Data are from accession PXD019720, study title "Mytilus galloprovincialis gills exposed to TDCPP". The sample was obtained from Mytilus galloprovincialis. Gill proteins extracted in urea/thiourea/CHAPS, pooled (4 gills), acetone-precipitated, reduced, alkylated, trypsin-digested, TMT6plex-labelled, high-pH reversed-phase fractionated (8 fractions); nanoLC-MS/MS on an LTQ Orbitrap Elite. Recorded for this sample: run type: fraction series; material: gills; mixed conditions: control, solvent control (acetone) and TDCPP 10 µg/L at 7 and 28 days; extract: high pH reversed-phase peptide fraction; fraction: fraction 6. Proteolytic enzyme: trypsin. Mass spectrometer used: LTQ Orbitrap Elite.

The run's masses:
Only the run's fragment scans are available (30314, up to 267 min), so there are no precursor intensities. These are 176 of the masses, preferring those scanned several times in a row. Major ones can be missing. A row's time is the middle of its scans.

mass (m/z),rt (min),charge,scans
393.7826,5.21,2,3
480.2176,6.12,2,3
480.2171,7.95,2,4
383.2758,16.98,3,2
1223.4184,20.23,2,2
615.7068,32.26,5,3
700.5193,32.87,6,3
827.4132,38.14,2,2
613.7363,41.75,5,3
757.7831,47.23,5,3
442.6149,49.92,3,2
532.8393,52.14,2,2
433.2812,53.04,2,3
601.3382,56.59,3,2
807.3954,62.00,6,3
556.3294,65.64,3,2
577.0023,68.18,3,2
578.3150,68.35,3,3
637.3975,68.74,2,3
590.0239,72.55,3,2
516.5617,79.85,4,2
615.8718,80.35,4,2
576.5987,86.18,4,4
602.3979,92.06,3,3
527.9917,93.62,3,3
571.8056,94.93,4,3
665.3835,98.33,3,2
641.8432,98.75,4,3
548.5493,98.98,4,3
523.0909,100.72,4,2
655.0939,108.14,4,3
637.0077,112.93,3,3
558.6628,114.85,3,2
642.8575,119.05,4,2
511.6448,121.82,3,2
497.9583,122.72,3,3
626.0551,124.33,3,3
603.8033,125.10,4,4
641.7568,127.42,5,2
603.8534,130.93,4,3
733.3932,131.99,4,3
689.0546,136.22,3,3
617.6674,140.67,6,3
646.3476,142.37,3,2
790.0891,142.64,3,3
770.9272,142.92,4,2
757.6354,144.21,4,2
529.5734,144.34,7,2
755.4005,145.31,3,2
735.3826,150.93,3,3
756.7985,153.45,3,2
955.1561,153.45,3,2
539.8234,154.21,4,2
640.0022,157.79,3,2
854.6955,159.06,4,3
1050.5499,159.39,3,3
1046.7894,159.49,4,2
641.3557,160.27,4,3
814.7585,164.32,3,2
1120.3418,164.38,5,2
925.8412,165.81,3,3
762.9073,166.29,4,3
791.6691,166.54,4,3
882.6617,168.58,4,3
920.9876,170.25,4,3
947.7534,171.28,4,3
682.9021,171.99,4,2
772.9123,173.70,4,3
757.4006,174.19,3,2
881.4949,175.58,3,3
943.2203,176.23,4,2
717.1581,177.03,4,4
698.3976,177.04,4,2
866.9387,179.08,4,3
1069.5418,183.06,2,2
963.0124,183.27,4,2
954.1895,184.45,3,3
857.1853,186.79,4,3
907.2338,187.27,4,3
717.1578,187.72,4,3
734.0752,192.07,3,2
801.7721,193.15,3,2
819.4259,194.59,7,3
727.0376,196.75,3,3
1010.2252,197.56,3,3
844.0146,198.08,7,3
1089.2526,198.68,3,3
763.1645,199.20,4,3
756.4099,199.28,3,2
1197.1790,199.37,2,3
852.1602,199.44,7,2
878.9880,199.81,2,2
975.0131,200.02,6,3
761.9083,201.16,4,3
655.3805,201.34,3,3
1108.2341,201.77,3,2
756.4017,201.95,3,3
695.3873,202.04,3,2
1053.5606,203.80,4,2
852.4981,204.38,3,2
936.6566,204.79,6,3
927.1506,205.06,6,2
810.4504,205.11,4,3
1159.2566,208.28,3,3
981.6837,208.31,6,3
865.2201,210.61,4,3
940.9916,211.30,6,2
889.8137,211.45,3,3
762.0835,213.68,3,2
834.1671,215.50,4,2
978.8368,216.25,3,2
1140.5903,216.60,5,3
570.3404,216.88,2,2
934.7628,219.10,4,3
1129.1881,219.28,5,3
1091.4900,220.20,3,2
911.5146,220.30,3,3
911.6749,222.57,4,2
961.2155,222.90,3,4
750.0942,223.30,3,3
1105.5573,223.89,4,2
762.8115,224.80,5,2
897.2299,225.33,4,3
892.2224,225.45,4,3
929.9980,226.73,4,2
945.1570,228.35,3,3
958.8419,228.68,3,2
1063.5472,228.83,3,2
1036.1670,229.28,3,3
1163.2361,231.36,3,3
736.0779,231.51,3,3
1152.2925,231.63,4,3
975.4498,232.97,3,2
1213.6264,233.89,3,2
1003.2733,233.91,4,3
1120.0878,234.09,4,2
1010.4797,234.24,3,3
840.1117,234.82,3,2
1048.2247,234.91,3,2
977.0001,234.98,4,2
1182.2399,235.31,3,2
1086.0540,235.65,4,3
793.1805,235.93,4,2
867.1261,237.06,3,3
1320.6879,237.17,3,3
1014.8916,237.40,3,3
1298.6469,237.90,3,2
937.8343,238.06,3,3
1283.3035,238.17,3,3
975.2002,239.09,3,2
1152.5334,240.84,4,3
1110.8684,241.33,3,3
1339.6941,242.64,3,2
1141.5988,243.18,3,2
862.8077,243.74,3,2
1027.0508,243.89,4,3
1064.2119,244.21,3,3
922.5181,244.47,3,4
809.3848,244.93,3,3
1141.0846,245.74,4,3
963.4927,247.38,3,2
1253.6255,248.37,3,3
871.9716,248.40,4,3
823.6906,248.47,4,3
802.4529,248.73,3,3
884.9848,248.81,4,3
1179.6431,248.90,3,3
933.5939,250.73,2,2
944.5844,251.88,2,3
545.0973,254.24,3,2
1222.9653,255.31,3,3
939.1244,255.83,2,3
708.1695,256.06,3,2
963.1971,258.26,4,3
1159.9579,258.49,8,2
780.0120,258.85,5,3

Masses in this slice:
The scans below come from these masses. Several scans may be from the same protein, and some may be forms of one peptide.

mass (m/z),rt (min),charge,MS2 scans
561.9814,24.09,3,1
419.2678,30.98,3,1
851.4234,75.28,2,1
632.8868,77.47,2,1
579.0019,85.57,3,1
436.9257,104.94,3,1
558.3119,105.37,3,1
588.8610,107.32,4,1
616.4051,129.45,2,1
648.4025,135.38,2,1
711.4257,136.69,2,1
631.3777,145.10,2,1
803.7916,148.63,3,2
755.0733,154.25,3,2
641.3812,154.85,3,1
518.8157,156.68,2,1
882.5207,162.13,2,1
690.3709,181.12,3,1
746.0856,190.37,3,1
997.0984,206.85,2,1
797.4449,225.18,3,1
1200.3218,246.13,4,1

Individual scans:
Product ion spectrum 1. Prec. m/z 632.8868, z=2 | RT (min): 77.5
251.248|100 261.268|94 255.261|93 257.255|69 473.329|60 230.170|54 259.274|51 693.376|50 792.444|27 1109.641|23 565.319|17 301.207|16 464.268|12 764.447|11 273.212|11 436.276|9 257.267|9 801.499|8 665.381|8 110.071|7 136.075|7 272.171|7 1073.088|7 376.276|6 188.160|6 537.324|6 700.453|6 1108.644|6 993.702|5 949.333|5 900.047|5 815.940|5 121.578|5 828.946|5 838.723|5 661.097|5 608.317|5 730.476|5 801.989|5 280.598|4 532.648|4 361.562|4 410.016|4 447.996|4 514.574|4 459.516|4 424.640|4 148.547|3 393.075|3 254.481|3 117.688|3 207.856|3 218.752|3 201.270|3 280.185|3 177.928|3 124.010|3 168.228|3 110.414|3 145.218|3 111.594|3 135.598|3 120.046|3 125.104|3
Proposed peptide: [TMT6plex]-AYTQVPK[TMT6plex] - 99%
Protein: Cilia- and flagella-associated protein 77 (MGAL_10B044027, A0A8B6F8W6)
Fragment matches:
136.075: immonium Y
230.170: tag ion
273.212: a1
301.207: b1
376.276: y1
436.276: a2
464.268: b2
473.329: y2
537.324: a3
565.319: b3
665.381: a4
693.376: b4
700.453: y4
764.447: a5
792.444: b5
801.499: y5

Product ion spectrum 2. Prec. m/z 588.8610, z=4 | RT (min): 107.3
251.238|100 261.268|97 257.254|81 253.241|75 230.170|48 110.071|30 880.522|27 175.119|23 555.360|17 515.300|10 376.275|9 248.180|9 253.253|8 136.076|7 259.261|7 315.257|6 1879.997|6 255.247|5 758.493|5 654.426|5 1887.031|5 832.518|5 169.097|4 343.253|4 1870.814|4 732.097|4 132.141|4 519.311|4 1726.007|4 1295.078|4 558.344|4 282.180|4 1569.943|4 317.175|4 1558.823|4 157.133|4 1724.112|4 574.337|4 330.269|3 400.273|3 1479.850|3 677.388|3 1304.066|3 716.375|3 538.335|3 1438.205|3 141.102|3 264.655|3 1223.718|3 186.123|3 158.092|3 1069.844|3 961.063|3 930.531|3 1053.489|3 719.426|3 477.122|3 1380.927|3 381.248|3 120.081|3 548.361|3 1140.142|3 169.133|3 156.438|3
Proposed peptide: [TMT6plex]-LGDENK[TMT6plex]K[TMT6plex]PEVPALVR - 90%
Protein: C2 domain-containing protein (MGAL_10B067015, A0A8B6FZ76)
Fragment matches:
158.092: y1-NH3
175.119: y1
230.170: tag ion
315.257: a1
343.253: b1
400.273: b2
515.300: b3
538.335: y5-NH3
555.360: y5
654.426: y6
880.522: y8
1569.943: b8

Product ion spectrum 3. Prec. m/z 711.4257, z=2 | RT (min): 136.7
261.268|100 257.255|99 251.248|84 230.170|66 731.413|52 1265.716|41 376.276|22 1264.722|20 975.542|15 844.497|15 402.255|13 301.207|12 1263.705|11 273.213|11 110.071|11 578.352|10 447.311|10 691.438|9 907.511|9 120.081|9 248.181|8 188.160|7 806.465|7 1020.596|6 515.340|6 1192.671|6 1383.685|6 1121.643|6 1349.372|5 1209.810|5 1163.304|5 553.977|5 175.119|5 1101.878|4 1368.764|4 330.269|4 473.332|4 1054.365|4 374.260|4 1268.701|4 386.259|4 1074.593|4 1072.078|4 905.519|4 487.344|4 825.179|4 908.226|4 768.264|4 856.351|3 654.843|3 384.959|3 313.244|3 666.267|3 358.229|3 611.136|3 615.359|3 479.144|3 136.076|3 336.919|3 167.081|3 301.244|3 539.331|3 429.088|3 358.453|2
Proposed peptide: [TMT6plex]-ATLTDIMAK[TMT6plex] - 99%
Protein: Large ribosomal subunit protein eL24 (MGAL_10B009541, A0A8B6C757)
Fragment matches:
230.170: tag ion
273.213: a1
301.207: b1
374.260: a2
376.276: y1
402.255: b2
447.311: y2
487.344: a3
515.340: b3
578.352: y3
691.438: y4
731.413: b5
806.465: y5
844.497: b6
907.511: y6
975.542: b7
1020.596: y7
1121.643: y8

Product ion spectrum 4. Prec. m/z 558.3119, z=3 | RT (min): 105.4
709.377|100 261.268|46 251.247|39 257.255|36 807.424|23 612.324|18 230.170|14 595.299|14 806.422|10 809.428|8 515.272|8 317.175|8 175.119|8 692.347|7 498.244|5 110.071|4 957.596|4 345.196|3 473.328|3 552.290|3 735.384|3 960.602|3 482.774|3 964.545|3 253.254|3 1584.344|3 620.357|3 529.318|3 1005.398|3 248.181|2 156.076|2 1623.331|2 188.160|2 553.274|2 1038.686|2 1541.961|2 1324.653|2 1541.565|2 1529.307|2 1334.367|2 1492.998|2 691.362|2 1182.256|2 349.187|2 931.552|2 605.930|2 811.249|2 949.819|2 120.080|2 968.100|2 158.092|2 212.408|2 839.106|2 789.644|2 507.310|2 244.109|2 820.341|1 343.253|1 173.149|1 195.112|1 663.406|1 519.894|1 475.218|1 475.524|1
Proposed peptide: [TMT6plex]-DK[TMT6plex]FDPPPGWR - 99%
Protein: C2 domain-containing protein (MGAL_10B067015, A0A8B6FZ76)
Fragment matches:
120.080: immonium F
158.092: y1-NH3
175.119: y1
230.170: tag ion
345.196: b1
349.187: int PPPG
482.774: b4^2+
498.244: y4-NH3
515.272: y4
595.299: y5-NH3
612.324: y5
620.357: int K[TMT6plex]FD
692.347: y6-NH3
709.377: y6
964.545: b4

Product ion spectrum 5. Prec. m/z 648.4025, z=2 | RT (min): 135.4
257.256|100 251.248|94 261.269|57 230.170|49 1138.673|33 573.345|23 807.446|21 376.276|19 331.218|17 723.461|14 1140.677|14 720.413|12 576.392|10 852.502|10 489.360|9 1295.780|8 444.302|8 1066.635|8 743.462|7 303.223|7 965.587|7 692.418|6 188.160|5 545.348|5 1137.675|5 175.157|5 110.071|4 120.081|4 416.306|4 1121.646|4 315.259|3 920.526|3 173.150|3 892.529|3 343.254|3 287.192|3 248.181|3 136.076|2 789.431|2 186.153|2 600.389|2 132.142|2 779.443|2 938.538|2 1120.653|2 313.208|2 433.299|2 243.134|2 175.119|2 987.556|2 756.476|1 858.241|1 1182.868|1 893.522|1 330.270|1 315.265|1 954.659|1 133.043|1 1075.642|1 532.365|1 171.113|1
Proposed peptide: [TMT6plex]-TLEFSIK[TMT6plex] - 98%
Protein: Extended synaptotagmin-2 (MGAL_10B067209, A0A8B6FLN2)
Fragment matches:
120.081: immonium F
230.170: tag ion
303.223: a1
331.218: b1
376.276: y1
416.306: a2
444.302: b2
489.360: y2
545.348: a3
573.345: b3
576.392: y3
692.418: a4
720.413: b4
723.461: y4
789.431: b5-H2O
807.446: b5
852.502: y5
892.529: a6
920.526: b6
965.587: y6

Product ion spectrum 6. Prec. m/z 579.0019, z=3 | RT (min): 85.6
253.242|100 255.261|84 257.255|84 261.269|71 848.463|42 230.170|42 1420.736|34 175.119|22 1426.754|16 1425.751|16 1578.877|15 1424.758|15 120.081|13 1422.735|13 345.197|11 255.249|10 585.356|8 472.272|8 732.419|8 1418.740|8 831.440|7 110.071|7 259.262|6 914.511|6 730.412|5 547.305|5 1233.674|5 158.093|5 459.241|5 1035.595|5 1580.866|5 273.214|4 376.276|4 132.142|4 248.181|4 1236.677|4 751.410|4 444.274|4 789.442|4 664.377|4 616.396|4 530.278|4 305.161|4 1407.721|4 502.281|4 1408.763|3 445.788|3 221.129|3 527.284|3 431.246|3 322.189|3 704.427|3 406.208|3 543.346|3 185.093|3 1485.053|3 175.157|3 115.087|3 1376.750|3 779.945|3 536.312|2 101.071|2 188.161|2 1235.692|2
Proposed peptide: [TMT6plex]-DNAK[TMT6plex]PSLQTFR - 99%
Protein: Cilia- and flagella-associated protein 77 (MGAL_10B044027, A0A8B6F8W6)
Fragment matches:
101.071: immonium Q
120.081: immonium F
158.093: y1-NH3
175.119: y1
230.170: tag ion
305.161: y2-NH3
322.189: y2
345.197: b1
406.208: y3-NH3
431.246: a2
444.274: b4^2+
459.241: b2
502.281: a3
530.278: b3
536.312: b6^2+
664.377: y5
751.410: y6
831.440: y7-NH3
848.463: y7

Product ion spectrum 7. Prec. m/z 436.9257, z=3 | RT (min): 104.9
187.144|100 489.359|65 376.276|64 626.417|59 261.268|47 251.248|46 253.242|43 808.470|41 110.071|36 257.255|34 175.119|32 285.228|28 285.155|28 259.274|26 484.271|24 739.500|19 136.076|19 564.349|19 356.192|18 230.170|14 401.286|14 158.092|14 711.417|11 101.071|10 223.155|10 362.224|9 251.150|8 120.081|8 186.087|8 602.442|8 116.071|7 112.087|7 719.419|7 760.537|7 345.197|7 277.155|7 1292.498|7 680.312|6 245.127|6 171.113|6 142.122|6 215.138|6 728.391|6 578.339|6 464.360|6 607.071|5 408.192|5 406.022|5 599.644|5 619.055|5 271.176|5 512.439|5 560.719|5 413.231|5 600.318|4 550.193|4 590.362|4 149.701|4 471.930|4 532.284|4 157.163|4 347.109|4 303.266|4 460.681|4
Proposed peptide: [TMT6plex]-DRPFYLLR - 99%
Protein: a variant or close relative of MACPF domain-containing protein (MGAL_10B031320, A0A8B6CM93)
Fragment matches:
112.087: immonium R-NH3
120.081: immonium F
136.076: immonium Y
158.092: y1-NH3
175.119: y1
230.170: tag ion
251.150: b2^2+
271.176: y2-NH3
345.197: b1
401.286: y3
484.271: b2-NH3
564.349: y4
711.417: y5
728.391: b4-NH3
808.470: y6

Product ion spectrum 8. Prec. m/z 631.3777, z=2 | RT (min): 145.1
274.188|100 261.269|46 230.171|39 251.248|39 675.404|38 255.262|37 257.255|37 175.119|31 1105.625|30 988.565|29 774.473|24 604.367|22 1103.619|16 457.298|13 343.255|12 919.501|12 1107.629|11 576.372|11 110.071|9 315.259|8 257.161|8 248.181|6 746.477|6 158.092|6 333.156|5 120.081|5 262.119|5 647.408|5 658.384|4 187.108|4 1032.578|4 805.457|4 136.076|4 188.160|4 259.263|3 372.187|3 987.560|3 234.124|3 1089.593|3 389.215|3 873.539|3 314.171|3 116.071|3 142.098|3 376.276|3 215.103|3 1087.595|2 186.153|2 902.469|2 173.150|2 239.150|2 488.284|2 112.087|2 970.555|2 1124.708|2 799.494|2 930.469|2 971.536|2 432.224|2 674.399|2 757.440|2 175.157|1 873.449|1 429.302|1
Proposed peptide: [TMT6plex]-LNFGLALER - 95%
Protein: Triokinase/FMN cyclase (MGAL_10B079231, A0A8B6CPN8)
Fragment matches:
112.087: immonium R-NH3
120.081: immonium F
158.092: y1-NH3
175.119: y1
230.171: tag ion
314.171: int ALE
315.259: a1
343.255: b1
429.302: a2
432.224: int NFGL
457.298: b2
488.284: y4
576.372: a3
604.367: b3
658.384: y6
746.477: a5
757.440: b5-NH3
774.473: b5
805.457: y7
902.469: y8-NH3
919.501: y8

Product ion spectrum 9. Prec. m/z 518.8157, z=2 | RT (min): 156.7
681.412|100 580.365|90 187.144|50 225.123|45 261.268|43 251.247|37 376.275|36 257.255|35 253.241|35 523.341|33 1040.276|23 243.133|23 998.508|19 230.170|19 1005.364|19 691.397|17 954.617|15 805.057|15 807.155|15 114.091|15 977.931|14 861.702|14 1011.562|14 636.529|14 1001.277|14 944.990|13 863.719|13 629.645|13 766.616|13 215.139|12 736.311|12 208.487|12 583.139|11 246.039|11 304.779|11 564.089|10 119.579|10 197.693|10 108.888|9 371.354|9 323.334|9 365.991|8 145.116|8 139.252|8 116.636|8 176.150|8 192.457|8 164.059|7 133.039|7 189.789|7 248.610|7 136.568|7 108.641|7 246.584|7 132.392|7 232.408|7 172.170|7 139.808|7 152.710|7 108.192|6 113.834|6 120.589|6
Proposed peptide: [Acetyl]-VTITGFK[TMT6plex] - 99%
Protein: SEA domain-containing protein (MGAL_10B007096, A0A8B6GMY8)
Fragment matches:
114.091: a1
215.139: a2
225.123: b2-H2O
230.170: tag ion
243.133: b2
376.275: y1
523.341: y2
580.365: y3
681.412: y4

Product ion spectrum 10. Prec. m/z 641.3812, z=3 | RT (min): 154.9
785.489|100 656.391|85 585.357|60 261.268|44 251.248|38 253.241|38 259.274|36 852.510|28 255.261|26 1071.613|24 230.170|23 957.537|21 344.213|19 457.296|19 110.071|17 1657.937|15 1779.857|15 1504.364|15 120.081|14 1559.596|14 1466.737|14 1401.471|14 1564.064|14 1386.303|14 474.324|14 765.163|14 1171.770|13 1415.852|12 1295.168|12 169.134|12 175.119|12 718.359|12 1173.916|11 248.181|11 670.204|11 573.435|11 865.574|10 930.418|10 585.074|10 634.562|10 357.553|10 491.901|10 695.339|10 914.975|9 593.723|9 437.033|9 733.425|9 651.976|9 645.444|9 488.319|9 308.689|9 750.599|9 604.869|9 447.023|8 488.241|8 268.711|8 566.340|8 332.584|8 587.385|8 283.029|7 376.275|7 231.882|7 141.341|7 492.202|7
Proposed peptide: [TMT6plex]-NLQAPVLGDPTVITVR - 99%
Protein: Protocadherin Fat 4 (MGAL_10B068602, A0A8B6FW24)
Fragment matches:
175.119: y1
230.170: tag ion
344.213: b1
457.296: b2
488.319: y4
585.357: b3
587.385: y5
656.391: b4
733.425: y14^2+
785.489: y7
852.510: b6
957.537: y9

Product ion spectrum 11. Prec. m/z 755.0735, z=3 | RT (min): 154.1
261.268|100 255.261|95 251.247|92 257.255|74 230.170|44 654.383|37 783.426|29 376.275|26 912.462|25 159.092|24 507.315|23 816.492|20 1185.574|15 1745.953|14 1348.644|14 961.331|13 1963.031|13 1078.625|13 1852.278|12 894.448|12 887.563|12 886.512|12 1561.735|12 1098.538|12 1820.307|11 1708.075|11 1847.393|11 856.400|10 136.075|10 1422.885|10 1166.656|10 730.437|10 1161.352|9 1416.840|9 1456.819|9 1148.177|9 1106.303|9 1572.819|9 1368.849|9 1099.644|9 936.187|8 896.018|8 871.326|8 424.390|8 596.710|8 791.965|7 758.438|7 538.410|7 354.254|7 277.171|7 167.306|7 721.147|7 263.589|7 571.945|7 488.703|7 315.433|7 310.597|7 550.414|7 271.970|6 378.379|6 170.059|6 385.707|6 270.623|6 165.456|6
Proposed peptide: [TMT6plex]-K[TMT6plex]DNVYSWEEFMK[TMT6plex] - 99%
Protein: long-chain-fatty-acid--CoA ligase (MGAL_10B048638, A0A8B6BSQ7)
Fragment matches:
136.075: immonium Y
159.092: immonium W
230.170: tag ion
376.275: y1
507.315: y2
654.383: y3
783.426: y4
816.492: b3
894.448: y5-H2O
912.462: y5
1078.625: b5
1098.538: y6
1185.574: y7
1348.644: y8
1561.735: y10

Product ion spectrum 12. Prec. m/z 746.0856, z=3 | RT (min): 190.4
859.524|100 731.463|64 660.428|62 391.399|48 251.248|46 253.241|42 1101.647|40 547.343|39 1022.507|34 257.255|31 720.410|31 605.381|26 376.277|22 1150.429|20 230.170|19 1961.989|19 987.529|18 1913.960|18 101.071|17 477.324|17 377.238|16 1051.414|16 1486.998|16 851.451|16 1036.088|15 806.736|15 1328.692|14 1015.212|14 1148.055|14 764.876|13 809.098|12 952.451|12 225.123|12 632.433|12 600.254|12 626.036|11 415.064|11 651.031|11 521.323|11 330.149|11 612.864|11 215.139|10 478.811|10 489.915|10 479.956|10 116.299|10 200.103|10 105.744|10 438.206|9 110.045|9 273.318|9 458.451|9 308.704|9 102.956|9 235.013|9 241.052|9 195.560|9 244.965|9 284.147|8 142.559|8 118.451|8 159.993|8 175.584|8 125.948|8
Proposed peptide: [TMT6plex]-FIGIAQIELGNMDQTK[TMT6plex] - 99%
Protein: Extended synaptotagmin-2 (MGAL_10B067209, A0A8B6FLN2)
Fragment matches:
101.071: immonium Q
230.170: tag ion
376.277: y1
377.238: b1
477.324: y2
547.343: b3
605.381: y3
632.433: a4
660.428: b4
720.410: y4
731.463: b5
851.451: y5
859.524: b6
1022.507: y7
1101.647: b8

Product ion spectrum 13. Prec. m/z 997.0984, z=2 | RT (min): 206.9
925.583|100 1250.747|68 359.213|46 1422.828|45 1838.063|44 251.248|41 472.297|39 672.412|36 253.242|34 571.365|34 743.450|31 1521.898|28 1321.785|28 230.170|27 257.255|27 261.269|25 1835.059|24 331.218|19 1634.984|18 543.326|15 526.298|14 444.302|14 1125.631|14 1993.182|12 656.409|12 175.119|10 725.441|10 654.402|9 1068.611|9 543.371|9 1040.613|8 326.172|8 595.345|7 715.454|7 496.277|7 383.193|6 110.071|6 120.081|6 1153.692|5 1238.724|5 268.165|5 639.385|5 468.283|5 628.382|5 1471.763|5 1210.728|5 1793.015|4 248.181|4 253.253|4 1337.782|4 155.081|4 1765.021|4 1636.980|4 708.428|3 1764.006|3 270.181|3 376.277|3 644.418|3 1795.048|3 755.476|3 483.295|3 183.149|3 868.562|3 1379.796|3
Proposed peptide: [TMT6plex]-ELVTAPLDGLVLPGITR - 99%
Protein: Branched-chain-amino-acid aminotransferase (MGAL_10B058119, A0A8B6BGF5)
Fragment matches:
155.081: int PG
175.119: y1
230.170: tag ion
268.165: int LPG
270.181: int GLV
326.172: int PLD
331.218: a1
359.213: b1
383.193: int PLDG
444.302: a2
472.297: b2
496.277: int PLDGL
526.298: y5-NH3
543.326: y5
543.371: a3
571.365: b3
595.345: int PLDGLV
639.385: y6-NH3
644.418: a4
654.402: b4-H2O
656.409: y6
672.412: b4
715.454: a5
725.441: b5-H2O
743.450: b5
755.476: y7
868.562: y8
925.583: y9
1040.613: y10
1068.611: b8
1125.631: b9
1153.692: y11
1210.728: a10
1238.724: b10
1250.747: y12
1321.785: y13
1337.782: b11
1422.828: y14
1521.898: y15
1634.984: y16
1993.182: precursor

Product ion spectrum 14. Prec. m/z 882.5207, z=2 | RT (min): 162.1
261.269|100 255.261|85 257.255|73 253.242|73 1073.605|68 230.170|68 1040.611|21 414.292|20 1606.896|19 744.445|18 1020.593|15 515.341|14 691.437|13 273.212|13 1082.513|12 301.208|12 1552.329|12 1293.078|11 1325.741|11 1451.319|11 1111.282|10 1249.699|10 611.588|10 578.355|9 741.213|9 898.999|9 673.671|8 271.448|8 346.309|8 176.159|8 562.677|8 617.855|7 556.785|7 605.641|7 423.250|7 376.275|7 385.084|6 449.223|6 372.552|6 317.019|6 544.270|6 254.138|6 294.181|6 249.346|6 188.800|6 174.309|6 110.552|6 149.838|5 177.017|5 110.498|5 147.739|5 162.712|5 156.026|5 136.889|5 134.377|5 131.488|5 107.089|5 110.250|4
Relative to scan 3, the neutral mass is about 342.19 Da heavier. The peaks in common include scan 3's b1, y1, y3, y4 and y7. Shifted by that mass: scan 3's b2 to 744.445 (b6 here), b5 to 1073.605 (b9 here), y6 to 1249.699 (y10 here).
Proposed peptide: [TMT6plex]-AITGATLTDIMAK[TMT6plex] - 99%
Protein: Large ribosomal subunit protein eL24 (MGAL_10B009541, A0A8B6C757)
Fragment matches:
230.170: tag ion
273.212: a1
301.208: b1
376.275: y1
414.292: b2
515.341: b3
578.355: y3
691.437: y4
744.445: b6
1020.593: y7
1073.605: b9
1249.699: y10

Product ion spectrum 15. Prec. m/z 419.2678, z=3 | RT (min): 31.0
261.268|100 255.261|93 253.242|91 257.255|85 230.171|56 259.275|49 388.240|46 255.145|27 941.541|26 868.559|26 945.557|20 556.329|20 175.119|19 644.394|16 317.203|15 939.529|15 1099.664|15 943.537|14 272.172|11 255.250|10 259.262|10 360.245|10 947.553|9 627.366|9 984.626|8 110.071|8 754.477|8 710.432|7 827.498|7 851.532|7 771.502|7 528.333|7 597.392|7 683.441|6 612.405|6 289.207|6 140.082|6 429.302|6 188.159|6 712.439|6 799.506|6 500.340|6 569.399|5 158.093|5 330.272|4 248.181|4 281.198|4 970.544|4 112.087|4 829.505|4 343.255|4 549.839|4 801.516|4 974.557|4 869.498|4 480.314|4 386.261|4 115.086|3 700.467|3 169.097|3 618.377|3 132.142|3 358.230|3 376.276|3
Proposed peptide: [TMT6plex]-SAPAAK[TMT6plex]PR - 99%
Protein: Large ribosomal subunit protein eL24 (MGAL_10B009541, A0A8B6C757)
Fragment matches:
112.087: immonium R-NH3
158.093: y1-NH3
175.119: y1
230.171: tag ion
255.145: y2-NH3
272.172: y2
289.207: a1
317.203: b1
360.245: a2
388.240: b2
500.340: int AAK[TMT6plex]
528.333: a4
556.329: b4
597.392: int PAAK[TMT6plex]
612.405: y3-NH3
627.366: b5
683.441: y4-NH3
700.467: y4
754.477: y5-NH3
771.502: y5
851.532: y6-NH3
868.559: y6
984.626: b6

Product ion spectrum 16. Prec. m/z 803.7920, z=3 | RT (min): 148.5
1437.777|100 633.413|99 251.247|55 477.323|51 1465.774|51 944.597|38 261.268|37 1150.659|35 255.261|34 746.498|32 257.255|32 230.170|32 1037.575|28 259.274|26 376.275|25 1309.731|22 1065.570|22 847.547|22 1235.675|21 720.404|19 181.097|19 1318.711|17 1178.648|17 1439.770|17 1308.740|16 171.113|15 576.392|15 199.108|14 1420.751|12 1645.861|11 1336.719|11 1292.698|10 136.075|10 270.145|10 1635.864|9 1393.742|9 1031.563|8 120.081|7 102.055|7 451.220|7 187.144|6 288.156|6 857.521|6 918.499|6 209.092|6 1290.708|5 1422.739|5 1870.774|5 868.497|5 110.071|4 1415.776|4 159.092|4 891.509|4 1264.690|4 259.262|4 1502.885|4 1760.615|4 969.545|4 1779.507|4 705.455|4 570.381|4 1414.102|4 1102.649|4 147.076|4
Proposed peptide: SSLYLRPTFIGTEPTLGVTK[TMT6plex] - 99%
Protein: Branched-chain-amino-acid aminotransferase (MGAL_10B058119, A0A8B6BGF5)
Fragment matches:
102.055: immonium E
120.081: immonium F
136.075: immonium Y
147.076: a2
171.113: int IG
181.097: int PT-H2O
199.108: int PT
230.170: tag ion
270.145: b3-H2O
288.156: b3
376.275: y1
451.220: b4
477.323: y2
576.392: y3
633.413: y4
720.404: b6
746.498: y5
847.547: y6
918.499: b8
944.597: y7
1037.575: a9
1065.570: b9
1150.659: a10
1178.648: b10
1235.675: b11
1318.711: b12-H2O
1336.719: b12
1437.777: a13
1465.774: b13
1645.861: b15-H2O

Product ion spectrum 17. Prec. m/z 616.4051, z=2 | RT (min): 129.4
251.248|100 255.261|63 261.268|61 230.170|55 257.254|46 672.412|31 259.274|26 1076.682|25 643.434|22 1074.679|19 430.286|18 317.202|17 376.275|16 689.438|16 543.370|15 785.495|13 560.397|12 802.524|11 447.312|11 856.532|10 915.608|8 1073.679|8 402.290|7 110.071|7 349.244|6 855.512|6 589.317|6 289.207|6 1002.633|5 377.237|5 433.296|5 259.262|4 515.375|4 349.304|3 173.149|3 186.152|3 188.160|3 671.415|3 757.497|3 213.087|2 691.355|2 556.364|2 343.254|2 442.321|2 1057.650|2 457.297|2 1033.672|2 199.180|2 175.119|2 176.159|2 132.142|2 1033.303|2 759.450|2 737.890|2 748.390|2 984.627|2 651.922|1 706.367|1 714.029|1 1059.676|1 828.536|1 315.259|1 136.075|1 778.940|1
Proposed peptide: [TMT6plex]-SLIELAK[TMT6plex] - 99%
Protein: Branched-chain-amino-acid aminotransferase (MGAL_10B058119, A0A8B6BGF5)
Fragment matches:
230.170: tag ion
289.207: a1
317.202: b1
376.275: y1
402.290: a2
430.286: b2
447.312: y2
515.375: a3
543.370: b3
560.397: y3
672.412: b4
689.438: y4
757.497: a5
785.495: b5
802.524: y5
828.536: a6
856.532: b6
915.608: y6

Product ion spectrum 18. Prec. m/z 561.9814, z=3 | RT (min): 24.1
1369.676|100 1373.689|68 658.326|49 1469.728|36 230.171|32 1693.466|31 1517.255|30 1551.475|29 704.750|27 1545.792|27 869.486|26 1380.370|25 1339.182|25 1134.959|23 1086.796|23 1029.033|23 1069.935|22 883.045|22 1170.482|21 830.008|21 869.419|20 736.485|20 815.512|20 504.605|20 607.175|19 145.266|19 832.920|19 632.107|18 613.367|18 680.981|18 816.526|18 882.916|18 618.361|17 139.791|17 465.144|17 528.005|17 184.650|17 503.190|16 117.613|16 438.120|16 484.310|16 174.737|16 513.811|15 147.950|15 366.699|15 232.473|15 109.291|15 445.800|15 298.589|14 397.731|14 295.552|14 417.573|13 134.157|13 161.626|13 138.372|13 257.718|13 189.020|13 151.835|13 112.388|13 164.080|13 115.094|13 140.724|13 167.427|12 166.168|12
Proposed peptide: [TMT6plex]-GGK[TMT6plex]NPNPGNNTR - 60%
Protein: Lectin (MGAL_10B042029, A0A8B6BXA6), if the peptide is right
Fragment matches:
230.171: tag ion
513.811: b6^2+
658.326: y6
815.512: b4
869.419: y8

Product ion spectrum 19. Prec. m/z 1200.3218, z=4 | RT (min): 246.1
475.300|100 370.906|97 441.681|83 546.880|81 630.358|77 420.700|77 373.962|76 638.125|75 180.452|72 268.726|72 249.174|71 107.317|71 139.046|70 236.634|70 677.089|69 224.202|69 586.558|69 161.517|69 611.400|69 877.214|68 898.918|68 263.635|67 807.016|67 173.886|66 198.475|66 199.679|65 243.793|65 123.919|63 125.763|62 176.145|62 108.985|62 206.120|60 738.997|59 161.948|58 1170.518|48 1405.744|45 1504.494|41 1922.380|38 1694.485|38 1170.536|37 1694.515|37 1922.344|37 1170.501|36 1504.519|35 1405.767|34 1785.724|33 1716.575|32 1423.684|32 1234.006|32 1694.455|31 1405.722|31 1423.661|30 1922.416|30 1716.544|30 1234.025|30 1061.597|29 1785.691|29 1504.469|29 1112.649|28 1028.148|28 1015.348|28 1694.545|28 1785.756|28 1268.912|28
Proposed peptide: not identified

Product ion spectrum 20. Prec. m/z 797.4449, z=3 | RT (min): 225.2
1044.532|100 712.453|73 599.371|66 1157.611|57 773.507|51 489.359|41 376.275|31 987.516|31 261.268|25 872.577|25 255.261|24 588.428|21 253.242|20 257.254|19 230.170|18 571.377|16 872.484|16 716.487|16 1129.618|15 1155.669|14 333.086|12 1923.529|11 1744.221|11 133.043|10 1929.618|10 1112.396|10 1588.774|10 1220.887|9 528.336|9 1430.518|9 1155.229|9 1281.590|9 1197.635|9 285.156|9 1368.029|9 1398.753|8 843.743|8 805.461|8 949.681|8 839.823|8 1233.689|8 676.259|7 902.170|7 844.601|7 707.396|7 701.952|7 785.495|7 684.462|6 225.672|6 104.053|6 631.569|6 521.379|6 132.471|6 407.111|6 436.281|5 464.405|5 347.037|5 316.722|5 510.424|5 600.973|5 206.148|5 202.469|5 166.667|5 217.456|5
Proposed peptide: [TMT6plex]-ALNALC[Carbamidomethyl]DGLMTEVGQVLK[TMT6plex] - 99%
Protein: Enoyl-CoA hydratase (MGAL_10B090285, A0A8B6H4R2)
Fragment matches:
104.053: immonium M
133.043: immonium C(cam)
230.170: tag ion
285.156: int VGQ
333.086: int C[Carbamidomethyl]DG
376.275: y1
489.359: y2
528.336: b3
571.377: a4
588.428: y3
599.371: b4
684.462: a5
712.453: b5
716.487: y4
773.507: y5
872.484: b6
872.577: y6
987.516: b7
1044.532: b8
1129.618: a9
1157.611: b9

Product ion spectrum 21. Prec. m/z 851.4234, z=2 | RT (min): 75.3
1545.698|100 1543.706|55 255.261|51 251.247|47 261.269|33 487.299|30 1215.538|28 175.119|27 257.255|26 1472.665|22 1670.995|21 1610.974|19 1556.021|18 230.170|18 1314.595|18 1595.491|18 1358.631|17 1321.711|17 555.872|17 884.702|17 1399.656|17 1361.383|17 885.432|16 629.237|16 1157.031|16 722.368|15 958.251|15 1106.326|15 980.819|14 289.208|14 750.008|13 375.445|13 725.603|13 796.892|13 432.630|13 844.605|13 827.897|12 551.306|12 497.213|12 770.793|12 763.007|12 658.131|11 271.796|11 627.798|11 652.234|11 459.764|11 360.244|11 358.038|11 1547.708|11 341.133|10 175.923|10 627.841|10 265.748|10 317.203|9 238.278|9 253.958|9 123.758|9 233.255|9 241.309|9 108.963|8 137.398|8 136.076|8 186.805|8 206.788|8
Proposed peptide: [TMT6plex]-SAYGNYQSDQIAR - 99%
Protein: Cilia- and flagella-associated protein 77 (MGAL_10B044027, A0A8B6F8W6)
Fragment matches:
136.076: immonium Y
175.119: y1
230.170: tag ion
289.208: a1
317.203: b1
360.244: a2
487.299: y4
551.306: b3
722.368: b5
885.432: b6
1215.538: b9
1314.595: y11

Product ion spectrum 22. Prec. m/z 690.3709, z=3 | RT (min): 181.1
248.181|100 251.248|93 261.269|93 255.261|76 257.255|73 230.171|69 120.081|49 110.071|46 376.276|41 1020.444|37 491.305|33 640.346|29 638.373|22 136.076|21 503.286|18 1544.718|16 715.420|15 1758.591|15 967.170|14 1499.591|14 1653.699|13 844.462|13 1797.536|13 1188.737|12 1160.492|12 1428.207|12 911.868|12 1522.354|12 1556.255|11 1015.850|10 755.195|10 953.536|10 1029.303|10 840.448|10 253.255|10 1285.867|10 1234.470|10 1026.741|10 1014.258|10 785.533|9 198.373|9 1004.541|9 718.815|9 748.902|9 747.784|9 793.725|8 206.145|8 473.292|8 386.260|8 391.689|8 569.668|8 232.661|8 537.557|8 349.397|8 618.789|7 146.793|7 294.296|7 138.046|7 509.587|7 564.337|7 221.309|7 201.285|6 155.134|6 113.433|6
Proposed peptide: [TMT6plex]-C[Carbamidomethyl]LHYAIELFEGMK[TMT6plex] - 98%
Protein: Branched-chain-amino-acid aminotransferase (MGAL_10B058119, A0A8B6BGF5)
Fragment matches:
110.071: immonium H
120.081: immonium F
136.076: immonium Y
230.171: tag ion
376.276: y1
503.286: b2
564.337: y3
640.346: b3
840.448: y5
953.536: y6

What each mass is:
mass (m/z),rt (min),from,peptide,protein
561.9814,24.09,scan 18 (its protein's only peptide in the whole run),[TMT6plex]-GGK[TMT6plex]NPNPGNNTR (uncertain),"Lectin (A0A8B6BXA6), if the peptide is right (rests on one peptide)"
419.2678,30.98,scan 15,[TMT6plex]-SAPAAK[TMT6plex]PR,Large ribosomal subunit protein eL24 (A0A8B6C757)
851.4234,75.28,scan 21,[TMT6plex]-SAYGNYQSDQIAR,Cilia- and flagella-associated protein 77 (A0A8B6F8W6)
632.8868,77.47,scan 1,[TMT6plex]-AYTQVPK[TMT6plex],Cilia- and flagella-associated protein 77 (A0A8B6F8W6)
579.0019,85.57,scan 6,[TMT6plex]-DNAK[TMT6plex]PSLQTFR,Cilia- and flagella-associated protein 77 (A0A8B6F8W6)
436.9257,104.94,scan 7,[TMT6plex]-DRPFYLLR,a variant or close relative of MACPF domain-containing protein (A0A8B6CM93)
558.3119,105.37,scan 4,[TMT6plex]-DK[TMT6plex]FDPPPGWR,C2 domain-containing protein (A0A8B6FZ76)
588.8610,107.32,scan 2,[TMT6plex]-LGDENK[TMT6plex]K[TMT6plex]PEVPALVR,C2 domain-containing protein (A0A8B6FZ76)
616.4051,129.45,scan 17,[TMT6plex]-SLIELAK[TMT6plex],Branched-chain-amino-acid aminotransferase (A0A8B6BGF5)
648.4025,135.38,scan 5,[TMT6plex]-TLEFSIK[TMT6plex],Extended synaptotagmin-2 (A0A8B6FLN2)
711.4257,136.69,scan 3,[TMT6plex]-ATLTDIMAK[TMT6plex],Large ribosomal subunit protein eL24 (A0A8B6C757)
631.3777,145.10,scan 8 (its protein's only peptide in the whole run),[TMT6plex]-LNFGLALER,Triokinase/FMN cyclase (A0A8B6CPN8) (rests on one peptide)
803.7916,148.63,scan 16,SSLYLRPTFIGTEPTLGVTK[TMT6plex],Branched-chain-amino-acid aminotransferase (A0A8B6BGF5)
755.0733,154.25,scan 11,[TMT6plex]-K[TMT6plex]DNVYSWEEFMK[TMT6plex],long-chain-fatty-acid--CoA ligase (A0A8B6BSQ7)
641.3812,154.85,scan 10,[TMT6plex]-NLQAPVLGDPTVITVR,Protocadherin Fat 4 (A0A8B6FW24)
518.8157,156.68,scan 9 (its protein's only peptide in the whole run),[Acetyl]-VTITGFK[TMT6plex],SEA domain-containing protein (A0A8B6GMY8) (rests on one peptide)
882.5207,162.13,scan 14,[TMT6plex]-AITGATLTDIMAK[TMT6plex],Large ribosomal subunit protein eL24 (A0A8B6C757)
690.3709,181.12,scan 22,[TMT6plex]-C[Carbamidomethyl]LHYAIELFEGMK[TMT6plex],Branched-chain-amino-acid aminotransferase (A0A8B6BGF5)
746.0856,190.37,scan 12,[TMT6plex]-FIGIAQIELGNMDQTK[TMT6plex],Extended synaptotagmin-2 (A0A8B6FLN2)
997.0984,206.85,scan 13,[TMT6plex]-ELVTAPLDGLVLPGITR,Branched-chain-amino-acid aminotransferase (A0A8B6BGF5)
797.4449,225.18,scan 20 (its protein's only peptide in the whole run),[TMT6plex]-ALNALC[Carbamidomethyl]DGLMTEVGQVLK[TMT6plex],Enoyl-CoA hydratase (A0A8B6H4R2) (rests on one peptide)
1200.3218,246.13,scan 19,unknown,-

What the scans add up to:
- Scans 1, 6 and 21: 3 peptides of Cilia- and flagella-associated protein 77 (MGAL_10B044027, A0A8B6F8W6). These scans cover residues 42-48, 228-238 and 245-257 of its 271 residues.
- Scans 2 and 4: 2 peptides of C2 domain-containing protein (MGAL_10B067015, A0A8B6FZ76). These scans cover residues 224-238 and 302-311 of its 1446 residues.
- Scans 3, 14 and 15: 3 peptides of Large ribosomal subunit protein eL24 (MGAL_10B009541, A0A8B6C757). These scans cover residues 81-93 and 142-149 of its 154 residues.
- Scans 5 and 12: 2 peptides of Extended synaptotagmin-2 (MGAL_10B067209, A0A8B6FLN2). These scans cover residues 647-653 and 665-680 of its 706 residues.
- Scans 13, 16, 17 and 22: 4 peptides of Branched-chain-amino-acid aminotransferase (MGAL_10B058119, A0A8B6BGF5). These scans cover residues 94-106, 165-184, 281-297 and 299-305 of its 392 residues.